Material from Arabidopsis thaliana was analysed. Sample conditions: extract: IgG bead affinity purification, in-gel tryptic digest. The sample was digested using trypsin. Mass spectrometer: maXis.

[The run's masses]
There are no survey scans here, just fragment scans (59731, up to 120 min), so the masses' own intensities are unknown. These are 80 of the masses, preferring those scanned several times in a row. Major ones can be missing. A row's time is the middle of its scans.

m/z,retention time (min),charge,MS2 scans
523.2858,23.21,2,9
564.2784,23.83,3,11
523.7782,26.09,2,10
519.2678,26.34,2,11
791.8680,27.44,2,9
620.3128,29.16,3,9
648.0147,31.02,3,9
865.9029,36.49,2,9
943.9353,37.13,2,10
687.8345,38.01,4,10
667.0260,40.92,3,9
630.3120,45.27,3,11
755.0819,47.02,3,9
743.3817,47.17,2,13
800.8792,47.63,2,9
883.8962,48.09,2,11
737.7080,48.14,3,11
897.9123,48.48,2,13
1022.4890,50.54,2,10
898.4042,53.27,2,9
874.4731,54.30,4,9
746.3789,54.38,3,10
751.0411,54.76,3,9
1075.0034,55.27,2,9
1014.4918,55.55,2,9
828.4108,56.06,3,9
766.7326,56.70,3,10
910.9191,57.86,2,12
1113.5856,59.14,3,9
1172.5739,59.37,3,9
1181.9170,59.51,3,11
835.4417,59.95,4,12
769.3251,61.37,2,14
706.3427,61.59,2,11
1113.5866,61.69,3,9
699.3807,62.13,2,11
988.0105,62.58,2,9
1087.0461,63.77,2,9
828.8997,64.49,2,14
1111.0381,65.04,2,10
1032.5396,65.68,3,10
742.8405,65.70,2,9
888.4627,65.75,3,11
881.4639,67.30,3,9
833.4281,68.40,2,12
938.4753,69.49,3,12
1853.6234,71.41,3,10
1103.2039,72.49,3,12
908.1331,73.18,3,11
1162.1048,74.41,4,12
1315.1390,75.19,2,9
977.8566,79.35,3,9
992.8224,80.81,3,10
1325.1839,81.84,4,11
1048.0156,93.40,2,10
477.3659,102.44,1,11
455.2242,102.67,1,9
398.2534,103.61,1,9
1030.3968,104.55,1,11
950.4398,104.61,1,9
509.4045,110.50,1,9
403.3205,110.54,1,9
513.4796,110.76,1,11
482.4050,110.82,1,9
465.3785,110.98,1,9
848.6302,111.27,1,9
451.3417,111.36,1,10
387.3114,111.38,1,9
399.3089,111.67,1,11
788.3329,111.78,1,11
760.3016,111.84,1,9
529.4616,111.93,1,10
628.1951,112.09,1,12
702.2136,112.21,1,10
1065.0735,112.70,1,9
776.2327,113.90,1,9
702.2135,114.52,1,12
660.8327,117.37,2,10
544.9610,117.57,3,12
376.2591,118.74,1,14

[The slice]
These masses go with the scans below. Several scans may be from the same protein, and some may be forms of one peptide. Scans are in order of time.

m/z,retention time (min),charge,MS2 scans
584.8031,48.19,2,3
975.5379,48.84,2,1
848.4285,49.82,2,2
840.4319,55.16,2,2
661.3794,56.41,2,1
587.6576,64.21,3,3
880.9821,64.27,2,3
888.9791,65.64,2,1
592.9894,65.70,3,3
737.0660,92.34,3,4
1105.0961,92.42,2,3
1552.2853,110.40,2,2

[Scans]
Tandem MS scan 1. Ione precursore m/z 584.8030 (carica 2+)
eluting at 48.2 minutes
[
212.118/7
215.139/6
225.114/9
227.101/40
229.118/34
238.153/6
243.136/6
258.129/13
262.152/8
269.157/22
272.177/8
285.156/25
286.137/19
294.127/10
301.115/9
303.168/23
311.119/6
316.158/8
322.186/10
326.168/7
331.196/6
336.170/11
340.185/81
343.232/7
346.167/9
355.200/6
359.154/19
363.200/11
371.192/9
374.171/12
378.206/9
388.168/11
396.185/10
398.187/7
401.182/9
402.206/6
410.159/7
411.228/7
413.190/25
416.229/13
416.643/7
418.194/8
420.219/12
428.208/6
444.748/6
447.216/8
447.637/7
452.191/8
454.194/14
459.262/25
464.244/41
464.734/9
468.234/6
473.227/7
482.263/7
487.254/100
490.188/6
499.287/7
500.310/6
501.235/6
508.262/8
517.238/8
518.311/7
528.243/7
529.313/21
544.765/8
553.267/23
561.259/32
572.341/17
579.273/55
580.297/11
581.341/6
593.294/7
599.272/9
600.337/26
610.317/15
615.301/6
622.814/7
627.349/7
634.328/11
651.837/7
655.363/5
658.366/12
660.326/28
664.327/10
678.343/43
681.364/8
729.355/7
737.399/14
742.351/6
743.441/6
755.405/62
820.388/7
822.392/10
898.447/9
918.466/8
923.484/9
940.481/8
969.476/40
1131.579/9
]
Fragment matches:
y2+ +IH 269.157
y3+ +F 416.229
y4+ +L 529.313
y5+ +E 658.366
y6+ +P 755.405
y6++ 378.206
y8+ +GQ 940.481
b2+ +LD 229.118
b3+ +G 286.137
y6-H2O+ 737.399
b4-H2O+ 396.185
Candidate sequences:
1. LDGQPELFIH: 99%

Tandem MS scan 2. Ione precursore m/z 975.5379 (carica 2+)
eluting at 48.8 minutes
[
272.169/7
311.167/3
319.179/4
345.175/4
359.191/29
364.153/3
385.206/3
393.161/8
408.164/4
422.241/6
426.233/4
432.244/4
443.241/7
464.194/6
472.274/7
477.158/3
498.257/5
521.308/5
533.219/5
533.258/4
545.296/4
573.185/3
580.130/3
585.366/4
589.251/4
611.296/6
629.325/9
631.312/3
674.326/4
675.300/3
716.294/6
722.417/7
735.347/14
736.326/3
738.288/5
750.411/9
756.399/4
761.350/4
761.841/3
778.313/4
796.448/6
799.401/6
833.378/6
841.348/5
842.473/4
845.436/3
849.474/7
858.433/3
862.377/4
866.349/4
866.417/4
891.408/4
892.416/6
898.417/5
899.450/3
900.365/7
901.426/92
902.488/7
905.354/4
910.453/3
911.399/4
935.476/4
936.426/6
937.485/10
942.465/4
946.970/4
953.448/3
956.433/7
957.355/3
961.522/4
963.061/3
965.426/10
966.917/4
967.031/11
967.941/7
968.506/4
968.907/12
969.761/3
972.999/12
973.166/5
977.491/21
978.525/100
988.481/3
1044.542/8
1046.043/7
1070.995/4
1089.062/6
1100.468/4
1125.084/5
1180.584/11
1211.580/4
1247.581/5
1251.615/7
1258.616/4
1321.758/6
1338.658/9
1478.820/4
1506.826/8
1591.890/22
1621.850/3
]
Fragment matches:
y3+ +PDK 359.191
y4+ +I 472.274
y5+ +I 585.366
y6+ +H 722.417
y11+ 1321.758
y13+ +GQ 1506.826
y14+ +D 1621.850
b6+ 629.325
b9+ +PEL 968.506
b13+ 1478.820
b14+ +I 1591.890
b14++ 796.448
b16++ +PD 902.488
b4-H2O+ 426.233
prec-NH3++ 967.031
Candidate sequences:
1. SKLDGQPELFIHIIPDK: 99%

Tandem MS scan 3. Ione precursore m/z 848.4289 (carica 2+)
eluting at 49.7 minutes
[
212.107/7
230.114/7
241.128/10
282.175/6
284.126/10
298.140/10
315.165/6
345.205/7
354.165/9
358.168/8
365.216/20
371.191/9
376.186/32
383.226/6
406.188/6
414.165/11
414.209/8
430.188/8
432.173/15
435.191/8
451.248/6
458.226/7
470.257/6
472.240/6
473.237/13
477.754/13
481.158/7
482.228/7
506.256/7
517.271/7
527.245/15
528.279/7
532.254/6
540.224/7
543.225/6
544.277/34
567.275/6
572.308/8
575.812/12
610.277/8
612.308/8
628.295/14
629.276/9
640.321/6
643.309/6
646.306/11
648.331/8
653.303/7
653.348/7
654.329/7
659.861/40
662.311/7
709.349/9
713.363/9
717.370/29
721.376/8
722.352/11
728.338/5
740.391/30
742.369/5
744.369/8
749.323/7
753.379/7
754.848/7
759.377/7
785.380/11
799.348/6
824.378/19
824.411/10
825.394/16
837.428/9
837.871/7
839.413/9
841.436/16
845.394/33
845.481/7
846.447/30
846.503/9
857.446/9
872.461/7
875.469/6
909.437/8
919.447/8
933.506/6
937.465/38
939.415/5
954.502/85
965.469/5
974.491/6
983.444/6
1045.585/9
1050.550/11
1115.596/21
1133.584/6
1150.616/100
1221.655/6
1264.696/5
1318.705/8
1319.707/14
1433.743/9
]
Fragment matches:
y7+ 709.349
y8+ +D 824.378
y9+ +I 937.465
y10+ +I 1050.550
y12+ +LT 1264.696
y14++ +NT 740.391
b4+ 432.173
b6+ +LT 646.306
b7+ +I 759.377
b8+ +I 872.461
y4-NH3+ 435.191
y9-H2O+ 919.447
y10-NH3++ 517.271
y11-H2O+ 1133.584
b4-H2O+ 414.165
b5-H2O+ 527.245
b6-H2O+ 628.295
b6-NH3+ 629.276
b7-NH3+ 742.369
prec-H2O++ 839.413
Candidate sequences:
1. TN[+0.9840]NTLTIIDSGIGM[+15.9949]TK: 65%
2. TNN[+0.9840]TLTIIDSGIGM[+15.9949]TK: 10%
3. other: 25%

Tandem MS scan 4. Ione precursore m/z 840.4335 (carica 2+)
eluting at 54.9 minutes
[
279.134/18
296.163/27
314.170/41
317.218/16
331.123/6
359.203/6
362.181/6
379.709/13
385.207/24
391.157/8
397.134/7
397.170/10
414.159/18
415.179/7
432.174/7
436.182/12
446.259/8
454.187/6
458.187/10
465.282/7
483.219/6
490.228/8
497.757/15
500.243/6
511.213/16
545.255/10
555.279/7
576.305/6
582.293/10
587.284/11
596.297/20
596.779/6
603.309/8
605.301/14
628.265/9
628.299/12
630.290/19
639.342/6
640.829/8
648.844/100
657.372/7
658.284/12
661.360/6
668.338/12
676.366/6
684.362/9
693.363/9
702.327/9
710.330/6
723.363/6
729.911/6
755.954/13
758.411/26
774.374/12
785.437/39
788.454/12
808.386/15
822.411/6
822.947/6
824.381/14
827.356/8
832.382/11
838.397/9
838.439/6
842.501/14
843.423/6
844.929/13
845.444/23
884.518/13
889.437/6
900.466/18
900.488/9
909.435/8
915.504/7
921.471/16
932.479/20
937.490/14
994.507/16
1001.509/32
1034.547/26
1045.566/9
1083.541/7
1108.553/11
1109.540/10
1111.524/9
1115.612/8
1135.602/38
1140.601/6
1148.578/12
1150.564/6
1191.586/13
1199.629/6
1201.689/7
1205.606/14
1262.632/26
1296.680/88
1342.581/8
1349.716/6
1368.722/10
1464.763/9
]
Fragment matches:
y7+ 693.363
y8+ +D 808.386
y9+ +I 921.471
y10+ +I 1034.547
y11+ +T 1135.602
y13+ +TL 1349.716
y14+ +N[+0.9840] 1464.763
b3+ +TNN[+0.9840] 331.123
b4+ +T 432.174
b5+ +L 545.255
y3-NH3+ 362.181
b4-H2O+ 414.159
b6-H2O+ 628.299
Candidate sequences:
1. TNN[+0.9840]TLTIIDSGIGMTK: 70%
2. TN[+0.9840]NTLTIIDSGIGMTK: 15%

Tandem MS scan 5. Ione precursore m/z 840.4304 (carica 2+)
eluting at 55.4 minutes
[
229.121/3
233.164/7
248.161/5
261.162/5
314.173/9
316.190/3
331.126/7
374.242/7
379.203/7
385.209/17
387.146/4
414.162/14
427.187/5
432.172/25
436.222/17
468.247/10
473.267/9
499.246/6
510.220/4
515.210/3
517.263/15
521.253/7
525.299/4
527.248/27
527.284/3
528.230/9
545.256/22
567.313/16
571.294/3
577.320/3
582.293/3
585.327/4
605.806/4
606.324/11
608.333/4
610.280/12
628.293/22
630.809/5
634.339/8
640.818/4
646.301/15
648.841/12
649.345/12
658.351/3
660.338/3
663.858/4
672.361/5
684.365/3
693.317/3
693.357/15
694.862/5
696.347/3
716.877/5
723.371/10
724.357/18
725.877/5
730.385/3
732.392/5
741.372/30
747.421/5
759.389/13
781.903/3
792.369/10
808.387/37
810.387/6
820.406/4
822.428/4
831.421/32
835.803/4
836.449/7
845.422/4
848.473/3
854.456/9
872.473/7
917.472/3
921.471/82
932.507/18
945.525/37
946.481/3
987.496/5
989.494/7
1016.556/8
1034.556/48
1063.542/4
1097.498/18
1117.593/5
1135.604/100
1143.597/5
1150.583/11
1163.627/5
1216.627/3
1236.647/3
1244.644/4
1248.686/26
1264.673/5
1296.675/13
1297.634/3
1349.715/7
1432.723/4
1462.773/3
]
Fragment matches:
y2+ +TK 248.161
y3+ +M 379.203
y4+ +G 436.222
y6+ +GI 606.324
y7+ +S 693.357
y8+ +D 808.387
y9+ +I 921.471
y10+ +I 1034.556
y11+ +T 1135.604
y12+ +L 1248.686
y14++ +NT 732.392
b3+ +TN[+0.9840]N 331.126
b4+ +T 432.172
b5+ +L 545.256
b6+ +T 646.301
b7+ +I 759.389
b8+ +I 872.473
b9+ +D 987.496
b12+ +SGI 1244.644
y11-H2O+ 1117.593
b4-H2O+ 414.162
b5-H2O+ 527.248
b5-NH3+ 528.230
b6-H2O+ 628.293
b7-H2O+ 741.372
b8-H2O+ 854.456
a5+ 517.263
prec-H2O++ 831.421
Candidate sequences:
1. TN[+0.9840]NTLTIIDSGIGMTK: 90%
2. TNN[+0.9840]TLTIIDSGIGMTK: 10%

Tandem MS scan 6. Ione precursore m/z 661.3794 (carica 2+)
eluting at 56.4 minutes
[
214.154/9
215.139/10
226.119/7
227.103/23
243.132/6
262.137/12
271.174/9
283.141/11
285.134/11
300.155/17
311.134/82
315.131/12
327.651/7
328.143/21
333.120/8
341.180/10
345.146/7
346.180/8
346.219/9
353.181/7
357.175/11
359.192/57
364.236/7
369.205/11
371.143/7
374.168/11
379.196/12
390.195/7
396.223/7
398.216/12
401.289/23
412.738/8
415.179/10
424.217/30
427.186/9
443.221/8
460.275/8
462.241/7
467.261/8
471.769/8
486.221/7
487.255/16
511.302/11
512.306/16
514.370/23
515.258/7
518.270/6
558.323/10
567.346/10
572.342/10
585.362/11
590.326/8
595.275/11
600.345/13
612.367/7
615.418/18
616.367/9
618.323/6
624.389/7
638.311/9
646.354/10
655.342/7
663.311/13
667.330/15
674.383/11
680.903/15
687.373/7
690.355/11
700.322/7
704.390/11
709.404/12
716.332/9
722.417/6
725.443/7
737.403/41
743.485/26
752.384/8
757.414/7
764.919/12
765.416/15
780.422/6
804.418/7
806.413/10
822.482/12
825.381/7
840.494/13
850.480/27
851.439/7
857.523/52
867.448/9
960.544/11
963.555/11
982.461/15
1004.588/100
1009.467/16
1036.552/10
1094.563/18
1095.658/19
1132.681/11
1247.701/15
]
Against scan 2, the neutral mass is about 628.32 Da lighter. Recurring here: that scan's y3+, y5+ and y6+. Shifted by that mass: that scan's b14+ to 963.555 (b8+ here).
Fragment matches:
y2+ +DK 262.137
y3+ +P 359.192
y5+ +II 585.362
y6+ +H 722.417
y9+ +LFI 1095.658
b2+ +PE 227.103
b4+ +LF 487.255
b5+ +I 600.345
b6+ +H 737.403
b6++ 369.205
b7+ +I 850.480
b8+ +I 963.555
y3-H2O+ 341.180
y5-H2O+ 567.346
a5+ 572.342
a6+ 709.404
a7+ 822.482
Candidate sequences:
1. PELFIHIIPDK: 99%

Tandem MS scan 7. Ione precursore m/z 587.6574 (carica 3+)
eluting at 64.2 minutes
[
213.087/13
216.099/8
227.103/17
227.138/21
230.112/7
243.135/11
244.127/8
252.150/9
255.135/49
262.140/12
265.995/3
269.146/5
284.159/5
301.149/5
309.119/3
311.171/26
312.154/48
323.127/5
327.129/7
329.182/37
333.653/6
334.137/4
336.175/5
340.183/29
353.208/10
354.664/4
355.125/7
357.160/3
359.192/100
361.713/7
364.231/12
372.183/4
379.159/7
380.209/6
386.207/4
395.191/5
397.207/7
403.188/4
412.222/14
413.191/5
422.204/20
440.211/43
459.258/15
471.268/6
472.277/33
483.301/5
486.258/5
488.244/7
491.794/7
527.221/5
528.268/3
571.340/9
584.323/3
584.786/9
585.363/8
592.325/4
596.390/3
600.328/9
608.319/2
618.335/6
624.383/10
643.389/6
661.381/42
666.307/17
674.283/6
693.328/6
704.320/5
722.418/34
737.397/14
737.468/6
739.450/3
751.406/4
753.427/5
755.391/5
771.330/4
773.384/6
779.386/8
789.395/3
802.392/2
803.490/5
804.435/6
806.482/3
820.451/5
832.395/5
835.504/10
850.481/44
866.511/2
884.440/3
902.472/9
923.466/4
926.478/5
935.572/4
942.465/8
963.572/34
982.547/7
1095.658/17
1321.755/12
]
Relative to scan 2, the neutral mass is about 189.11 Da lighter. Recurring here: that scan's y3+, y4+, y5+, y6+ and y11+. Shifted by that mass: that scan's b6+ to 440.211 (b4+ here), b9+ to 779.386 (b7+ here).
Fragment matches:
y2+ +DK 262.140
y3+ +P 359.192
y4+ +I 472.277
y5+ +I 585.363
y6+ +H 722.418
y6++ 361.713
y7+ +I 835.504
y8++ +F 491.794
y9+ +L 1095.658
y11+ +PE 1321.755
y11++ 661.381
b2+ +[+26.0157]-LD 255.135
b3+ +G 312.154
b4+ +Q 440.211
b6+ +PE 666.307
b7+ +L 779.386
y2-H2O+ 244.127
b4-H2O+ 422.204
a2+ 227.138
a3+ 284.159
a4+ 412.222
int PD 213.087
int PE 227.103
int EL 243.135
int PELFIH 737.397
Candidate sequences:
1. [+26.0157]-LDGQPELFIHIIPDK: 90%

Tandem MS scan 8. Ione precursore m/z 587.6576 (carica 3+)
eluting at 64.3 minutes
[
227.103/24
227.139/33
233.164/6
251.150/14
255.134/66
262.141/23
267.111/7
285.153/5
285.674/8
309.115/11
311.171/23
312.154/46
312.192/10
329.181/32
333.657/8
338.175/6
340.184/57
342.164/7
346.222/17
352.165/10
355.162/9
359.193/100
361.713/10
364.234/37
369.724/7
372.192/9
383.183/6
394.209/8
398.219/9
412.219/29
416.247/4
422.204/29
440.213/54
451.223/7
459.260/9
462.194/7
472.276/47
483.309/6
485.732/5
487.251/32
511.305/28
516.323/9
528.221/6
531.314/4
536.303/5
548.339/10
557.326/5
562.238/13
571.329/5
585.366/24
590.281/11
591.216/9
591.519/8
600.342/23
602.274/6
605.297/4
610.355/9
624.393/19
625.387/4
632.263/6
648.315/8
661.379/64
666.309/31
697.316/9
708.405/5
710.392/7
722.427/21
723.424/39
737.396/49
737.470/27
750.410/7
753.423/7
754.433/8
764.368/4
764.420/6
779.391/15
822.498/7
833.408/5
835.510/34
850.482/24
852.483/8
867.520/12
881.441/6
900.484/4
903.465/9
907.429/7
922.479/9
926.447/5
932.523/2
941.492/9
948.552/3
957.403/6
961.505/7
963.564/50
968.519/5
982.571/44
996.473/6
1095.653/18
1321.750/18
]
Same precursor as scan 7 and at about the same time. The peaks in common include that scan's y4+, y5+, y6+, y6++, y7+, y9+, y11+ and y11++.
Fragment matches:
y2+ +DK 262.141
y3+ +P 359.193
y4+ +I 472.276
y5+ +I 585.366
y6+ +H 722.427
y6++ 361.713
y7+ +I 835.510
y8+ +F 982.571
y9+ +L 1095.653
y9++ 548.339
y11+ +PE 1321.750
y11++ 661.379
b2+ +[+26.0157]-LD 255.134
b3+ +G 312.154
b4+ +Q 440.213
b6+ +PE 666.309
b7+ +L 779.391
b8+ +F 926.447
b13++ 750.410
y3-NH3+ 342.164
b4-H2O+ 422.204
a2+ 227.139
a4+ 412.219
int PE 227.103
int IH 251.150
int PEL 340.184
int QPE 355.162
int IHI 364.234
int FIH 398.219
int LFIH 511.305
int PELFI 600.342
int PELFIH 737.396
Candidate sequences:
1. [+26.0157]-LDGQPELFIHIIPDK: 85%
2. other: 15%

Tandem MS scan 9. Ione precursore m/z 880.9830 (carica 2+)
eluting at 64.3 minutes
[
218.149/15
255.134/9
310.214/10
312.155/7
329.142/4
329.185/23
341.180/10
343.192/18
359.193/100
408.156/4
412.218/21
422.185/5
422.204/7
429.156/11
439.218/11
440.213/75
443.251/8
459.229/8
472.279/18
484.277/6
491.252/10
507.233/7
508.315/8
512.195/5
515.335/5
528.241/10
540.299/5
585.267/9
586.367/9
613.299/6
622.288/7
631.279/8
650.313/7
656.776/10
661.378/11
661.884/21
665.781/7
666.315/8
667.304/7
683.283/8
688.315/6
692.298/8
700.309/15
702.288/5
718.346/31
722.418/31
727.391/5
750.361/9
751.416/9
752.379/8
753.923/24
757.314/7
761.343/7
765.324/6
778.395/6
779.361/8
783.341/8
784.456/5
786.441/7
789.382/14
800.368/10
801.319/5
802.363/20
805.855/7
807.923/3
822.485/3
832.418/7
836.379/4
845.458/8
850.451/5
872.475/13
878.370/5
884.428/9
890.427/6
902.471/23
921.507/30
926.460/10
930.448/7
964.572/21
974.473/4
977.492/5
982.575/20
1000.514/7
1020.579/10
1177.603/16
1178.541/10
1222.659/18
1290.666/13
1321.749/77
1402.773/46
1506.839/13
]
Same neutral mass as scan 8, at another charge and at about the same time. The peaks in common include scan 8's b6+, b8+, y3+, y4+, y6+, y8+, y11+ and y11++.
Fragment matches:
y3+ +PDK 359.193
y4+ +I 472.279
y6+ +HI 722.418
y8+ +FI 982.575
y11+ +PEL 1321.749
y11++ 661.378
y13+ +GQ 1506.839
y13++ 753.923
b2+ +[+26.0157]-LD 255.134
b3+ +G 312.155
b4+ +Q 440.213
b6+ +PE 666.315
b8+ +LF 926.460
b12+ 1402.773
b14++ +PD 807.923
y3-H2O+ 341.180
y8-H2O+ 964.572
b4-H2O+ 422.204
a4+ 412.218
prec-NH3++ 872.475
Candidate sequences:
1. [+26.0157]-LDGQPELFIHIIPDK: 85%
2. other: 15%

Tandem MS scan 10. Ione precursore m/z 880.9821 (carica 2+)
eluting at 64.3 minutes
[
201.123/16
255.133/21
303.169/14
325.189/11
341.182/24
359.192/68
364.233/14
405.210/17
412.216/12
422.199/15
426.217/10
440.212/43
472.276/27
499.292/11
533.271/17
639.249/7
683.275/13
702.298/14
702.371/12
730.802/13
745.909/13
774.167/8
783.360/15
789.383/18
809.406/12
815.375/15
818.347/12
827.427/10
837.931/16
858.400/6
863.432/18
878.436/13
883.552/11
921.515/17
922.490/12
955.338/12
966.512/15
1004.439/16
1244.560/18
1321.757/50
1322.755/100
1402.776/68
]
Fragment matches:
y3+ +PDK 359.192
y4+ +I 472.276
y11+ 1321.757
b2+ +[+26.0157]-LD 255.133
b4+ +GQ 440.212
b12+ 1402.776
y3-H2O+ 341.182
b4-H2O+ 422.199
a4+ 412.216
int IHI 364.233
Candidate sequences:
1. [+26.0157]-LDGQPELFIHIIPDK: 40%
2. other: 60%

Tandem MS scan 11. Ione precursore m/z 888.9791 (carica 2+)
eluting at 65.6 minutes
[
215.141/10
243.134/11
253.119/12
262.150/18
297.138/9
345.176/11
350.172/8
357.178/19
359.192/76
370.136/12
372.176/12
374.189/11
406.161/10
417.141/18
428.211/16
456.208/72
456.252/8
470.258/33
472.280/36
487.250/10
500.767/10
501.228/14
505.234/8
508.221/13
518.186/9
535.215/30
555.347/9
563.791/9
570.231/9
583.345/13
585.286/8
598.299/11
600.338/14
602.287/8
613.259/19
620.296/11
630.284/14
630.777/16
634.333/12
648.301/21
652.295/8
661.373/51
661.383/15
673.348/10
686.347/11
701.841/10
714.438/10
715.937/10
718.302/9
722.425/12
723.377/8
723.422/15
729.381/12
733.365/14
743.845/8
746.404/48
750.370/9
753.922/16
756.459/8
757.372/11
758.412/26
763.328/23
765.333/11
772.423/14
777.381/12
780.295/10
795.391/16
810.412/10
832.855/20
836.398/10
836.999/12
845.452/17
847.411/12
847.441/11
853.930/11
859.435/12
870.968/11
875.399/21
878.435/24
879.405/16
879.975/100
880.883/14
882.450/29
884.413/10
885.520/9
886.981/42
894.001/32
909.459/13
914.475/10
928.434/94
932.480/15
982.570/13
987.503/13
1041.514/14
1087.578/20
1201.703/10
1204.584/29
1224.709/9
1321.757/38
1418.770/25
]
Relative to scan 9, the neutral mass is about 15.99 Da heavier. Shared peaks include that scan's y3+, y4+, y6+, y8+, y11+, y11++ and y13++. Moved by the same mass: scan 9's b4+ to 456.208, b12+ to 1418.770.
Fragment matches:
y3+ +PDK 359.192
y4+ +I 472.280
y6+ +HI 722.425
y8+ +FI 982.570
y10+ +EL 1224.709
y11+ +P 1321.757
y11++ 661.383
y13++ +GQ 753.922
b4+ 456.208
b7+ +PEL 795.391
b12+ 1418.770
b13++ +P 758.412
b2-H2O+ 253.119
b7-H2O+ 777.381
a2+ 243.134
prec-H2O++ 879.975
int PELFI 600.338
Candidate sequences:
1. [+42.0106]-LDGQPELFIHIIPDK: 85%
2. other: 15%

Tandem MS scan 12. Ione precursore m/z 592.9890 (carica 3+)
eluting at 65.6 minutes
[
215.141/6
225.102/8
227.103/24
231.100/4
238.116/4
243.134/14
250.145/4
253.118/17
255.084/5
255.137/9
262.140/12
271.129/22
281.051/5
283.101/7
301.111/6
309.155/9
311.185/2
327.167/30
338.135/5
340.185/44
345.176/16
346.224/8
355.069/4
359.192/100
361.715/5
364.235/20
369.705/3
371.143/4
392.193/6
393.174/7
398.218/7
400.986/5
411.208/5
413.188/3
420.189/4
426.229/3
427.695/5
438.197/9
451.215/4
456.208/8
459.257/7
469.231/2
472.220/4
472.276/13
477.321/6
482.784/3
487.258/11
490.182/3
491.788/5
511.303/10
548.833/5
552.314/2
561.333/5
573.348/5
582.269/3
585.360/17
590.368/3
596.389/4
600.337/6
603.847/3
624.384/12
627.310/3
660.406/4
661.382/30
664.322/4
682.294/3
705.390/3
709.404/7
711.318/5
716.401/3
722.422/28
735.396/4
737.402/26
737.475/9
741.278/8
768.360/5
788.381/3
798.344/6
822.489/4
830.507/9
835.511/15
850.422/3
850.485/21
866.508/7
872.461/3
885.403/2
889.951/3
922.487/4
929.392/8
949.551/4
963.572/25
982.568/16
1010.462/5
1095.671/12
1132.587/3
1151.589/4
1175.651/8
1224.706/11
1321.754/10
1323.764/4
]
The same neutral mass as scan 11, at another charge and at about the same time. Shared peaks include scan 11's b4+, y3+, y4+, y6+, y8+, y10+, y11+ and y11++.
Fragment matches:
y2+ +DK 262.140
y3+ +P 359.192
y4+ +I 472.276
y5+ +I 585.360
y6+ +H 722.422
y6++ 361.715
y7+ +I 835.511
y8+ +F 982.568
y8++ 491.788
y9+ +L 1095.671
y10+ +E 1224.706
y11+ +P 1321.754
y11++ 661.382
b2+ +[+42.0106]-LD 271.129
b4+ +GQ 456.208
b6+ +PE 682.294
y6-NH3+ 705.390
y8-H2O++ 482.784
y10-H2O++ 603.847
y12-H2O++ 716.401
b2-H2O+ 253.118
b4-H2O+ 438.197
a2+ 243.134
int PEL 340.185
int IHI 364.235
int FIH 398.218
int IHII 477.321
int PELF 487.258
int LFIH 511.303
int PELFI 600.337
int PELFIH 737.402
Candidate sequences:
1. [+42.0106]-LDGQPELFIHIIPDK: 80%
2. other: 20%

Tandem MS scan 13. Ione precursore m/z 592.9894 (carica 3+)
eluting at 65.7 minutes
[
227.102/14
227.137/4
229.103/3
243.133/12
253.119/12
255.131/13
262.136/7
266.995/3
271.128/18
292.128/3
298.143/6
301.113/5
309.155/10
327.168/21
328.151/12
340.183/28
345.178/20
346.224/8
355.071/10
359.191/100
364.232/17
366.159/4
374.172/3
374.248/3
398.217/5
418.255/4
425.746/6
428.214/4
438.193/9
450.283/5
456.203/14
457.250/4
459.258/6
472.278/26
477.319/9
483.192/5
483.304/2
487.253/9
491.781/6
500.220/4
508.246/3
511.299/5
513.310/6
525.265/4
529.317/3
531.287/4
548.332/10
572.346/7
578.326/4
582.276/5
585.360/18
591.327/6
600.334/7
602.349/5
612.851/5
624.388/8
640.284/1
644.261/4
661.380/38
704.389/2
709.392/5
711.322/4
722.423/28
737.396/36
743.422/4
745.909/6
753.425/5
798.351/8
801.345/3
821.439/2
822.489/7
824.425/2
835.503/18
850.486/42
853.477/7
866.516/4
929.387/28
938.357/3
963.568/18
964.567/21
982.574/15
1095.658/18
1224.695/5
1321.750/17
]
Same neutral mass as scan 11, in a different charge state and at about the same time. The peaks in common include scan 11's b4+, y3+, y4+, y6+, y8+, y10+, y11+ and y11++.
Fragment matches:
y2+ +DK 262.136
y3+ +P 359.191
y4+ +I 472.278
y5+ +I 585.360
y6+ +H 722.423
y7+ +I 835.503
y7++ 418.255
y8+ +F 982.574
y8++ 491.781
y9+ +L 1095.658
y9++ 548.332
y10+ +E 1224.695
y10++ 612.851
y11+ +P 1321.750
y11++ 661.380
b2+ +[+42.0106]-LD 271.128
b3+ +G 328.151
b4+ +Q 456.203
y8-H2O+ 964.567
b2-H2O+ 253.119
b4-H2O+ 438.193
a2+ 243.133
a4+ 428.214
int PE 227.102
int DGQ 301.113
int IHI 364.232
int FIH 398.217
int IHII 477.319
int PELF 487.253
int LFIH 511.299
int PELFIH 737.396
Candidate sequences:
1. [+42.0106]-LDGQPELFIHIIPDK: 85%
2. other: 15%

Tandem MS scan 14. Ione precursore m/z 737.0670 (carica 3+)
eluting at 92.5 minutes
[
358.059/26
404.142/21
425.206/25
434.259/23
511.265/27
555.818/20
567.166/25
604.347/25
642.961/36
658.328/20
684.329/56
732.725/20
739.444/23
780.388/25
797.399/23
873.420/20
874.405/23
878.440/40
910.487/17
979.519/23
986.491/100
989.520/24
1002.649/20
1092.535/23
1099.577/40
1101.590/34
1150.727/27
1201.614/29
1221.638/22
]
Fragment matches:
y5+ 658.328
y7+ +NT 873.420
y8+ +I 986.491
y9+ +I 1099.577
b6+ 684.329
b8+ +LL 910.487
b4-NH3+ 425.206
b7-NH3+ 780.388
b9-H2O+ 979.519
Candidate sequences:
1. QAEINQLLSLIINTFYSNK: 90%

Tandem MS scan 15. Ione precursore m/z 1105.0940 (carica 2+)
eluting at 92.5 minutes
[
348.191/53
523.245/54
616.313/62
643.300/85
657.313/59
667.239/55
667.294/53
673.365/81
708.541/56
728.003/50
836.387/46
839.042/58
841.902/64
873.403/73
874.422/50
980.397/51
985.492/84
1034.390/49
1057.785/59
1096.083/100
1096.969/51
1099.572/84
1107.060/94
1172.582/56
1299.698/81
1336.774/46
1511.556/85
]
Fragment matches: none
Candidate sequences: no confident match

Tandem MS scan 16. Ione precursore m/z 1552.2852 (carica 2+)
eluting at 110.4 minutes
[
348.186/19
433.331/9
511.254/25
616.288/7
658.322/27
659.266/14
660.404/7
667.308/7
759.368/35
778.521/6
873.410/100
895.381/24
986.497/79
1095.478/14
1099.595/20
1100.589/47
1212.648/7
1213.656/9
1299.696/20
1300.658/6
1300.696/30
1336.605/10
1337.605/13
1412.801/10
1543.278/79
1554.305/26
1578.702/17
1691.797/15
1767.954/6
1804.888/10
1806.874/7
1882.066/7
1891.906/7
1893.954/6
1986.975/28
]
Against scan 14, this peptide measures about 894.38 Da heavier. Recurring here: scan 14's y5+, y7+, y8+ and y9+. Shifted by that mass: scan 14's b6+ to 1578.702 (b14+ here), b8+ to 1804.888 (b16+ here).
Fragment matches:
y3+ +SNK 348.186
y4+ +Y 511.254
y5+ +F 658.322
y6+ +T 759.368
y7+ +N 873.410
y8+ +I 986.497
y9+ +I 1099.595
y10+ +L 1212.648
y11+ +S 1299.696
y12+ +L 1412.801
y15+ +NQL 1767.954
b8+ 895.381
b12+ 1336.605
b14+ +NQ 1578.702
b15+ +L 1691.797
b16+ +L 1804.888
b17+ +S 1891.906
b6-H2O+ 659.266
b18-H2O+ 1986.975
prec-H2O++ 1543.278
y10+ 13C 1213.656
y11+ 13C 1300.696
b12+ 13C 1337.605
Candidate sequences:
1. [+42.0106]-ADAETFAFQAEINQLLSLIINTFYSNK: 99%

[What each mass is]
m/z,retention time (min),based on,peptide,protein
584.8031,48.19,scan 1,LDGQPELFIH,HSP90-2 (or a close relative)
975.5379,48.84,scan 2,SKLDGQPELFIHIIPDK,HSP90-2 (or a close relative)
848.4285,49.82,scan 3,TN[+0.9840]NTLTIIDSGIGM[+15.9949]TK (uncertain),"HSP90-2 (or a close relative), if the peptide is right"
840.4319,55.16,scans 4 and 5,TN[+0.9840]NTLTIIDSGIGMTK (site uncertain),HSP90-2 (or a close relative)
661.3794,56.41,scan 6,PELFIHIIPDK,HSP90-2 (or a close relative)
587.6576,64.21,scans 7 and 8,[+26.0157]-LDGQPELFIHIIPDK,HSP90-2 (or a close relative)
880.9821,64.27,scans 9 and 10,[+26.0157]-LDGQPELFIHIIPDK,HSP90-2 (or a close relative)
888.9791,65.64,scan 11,[+42.0106]-LDGQPELFIHIIPDK,HSP90-2 (or a close relative)
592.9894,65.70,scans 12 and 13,[+42.0106]-LDGQPELFIHIIPDK,HSP90-2 (or a close relative)
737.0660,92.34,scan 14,QAEINQLLSLIINTFYSNK,HSP90-2 (or a close relative)
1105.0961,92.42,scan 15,not assigned,-
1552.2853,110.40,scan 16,[+42.0106]-ADAETFAFQAEINQLLSLIINTFYSNK,HSP90-2 (or a close relative)

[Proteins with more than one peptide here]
- Scans 1, 2, 4, 5, 6, 7, 8, 9, 11, 13, 14 and 16: 7 peptides of Heat shock protein 90-2 (HSP90-2, P55737). These scans cover residues 2-28 and 55-87 of its 699 residues. Each could also come from a close relative. Scans 3, 10 and 12 may belong here too.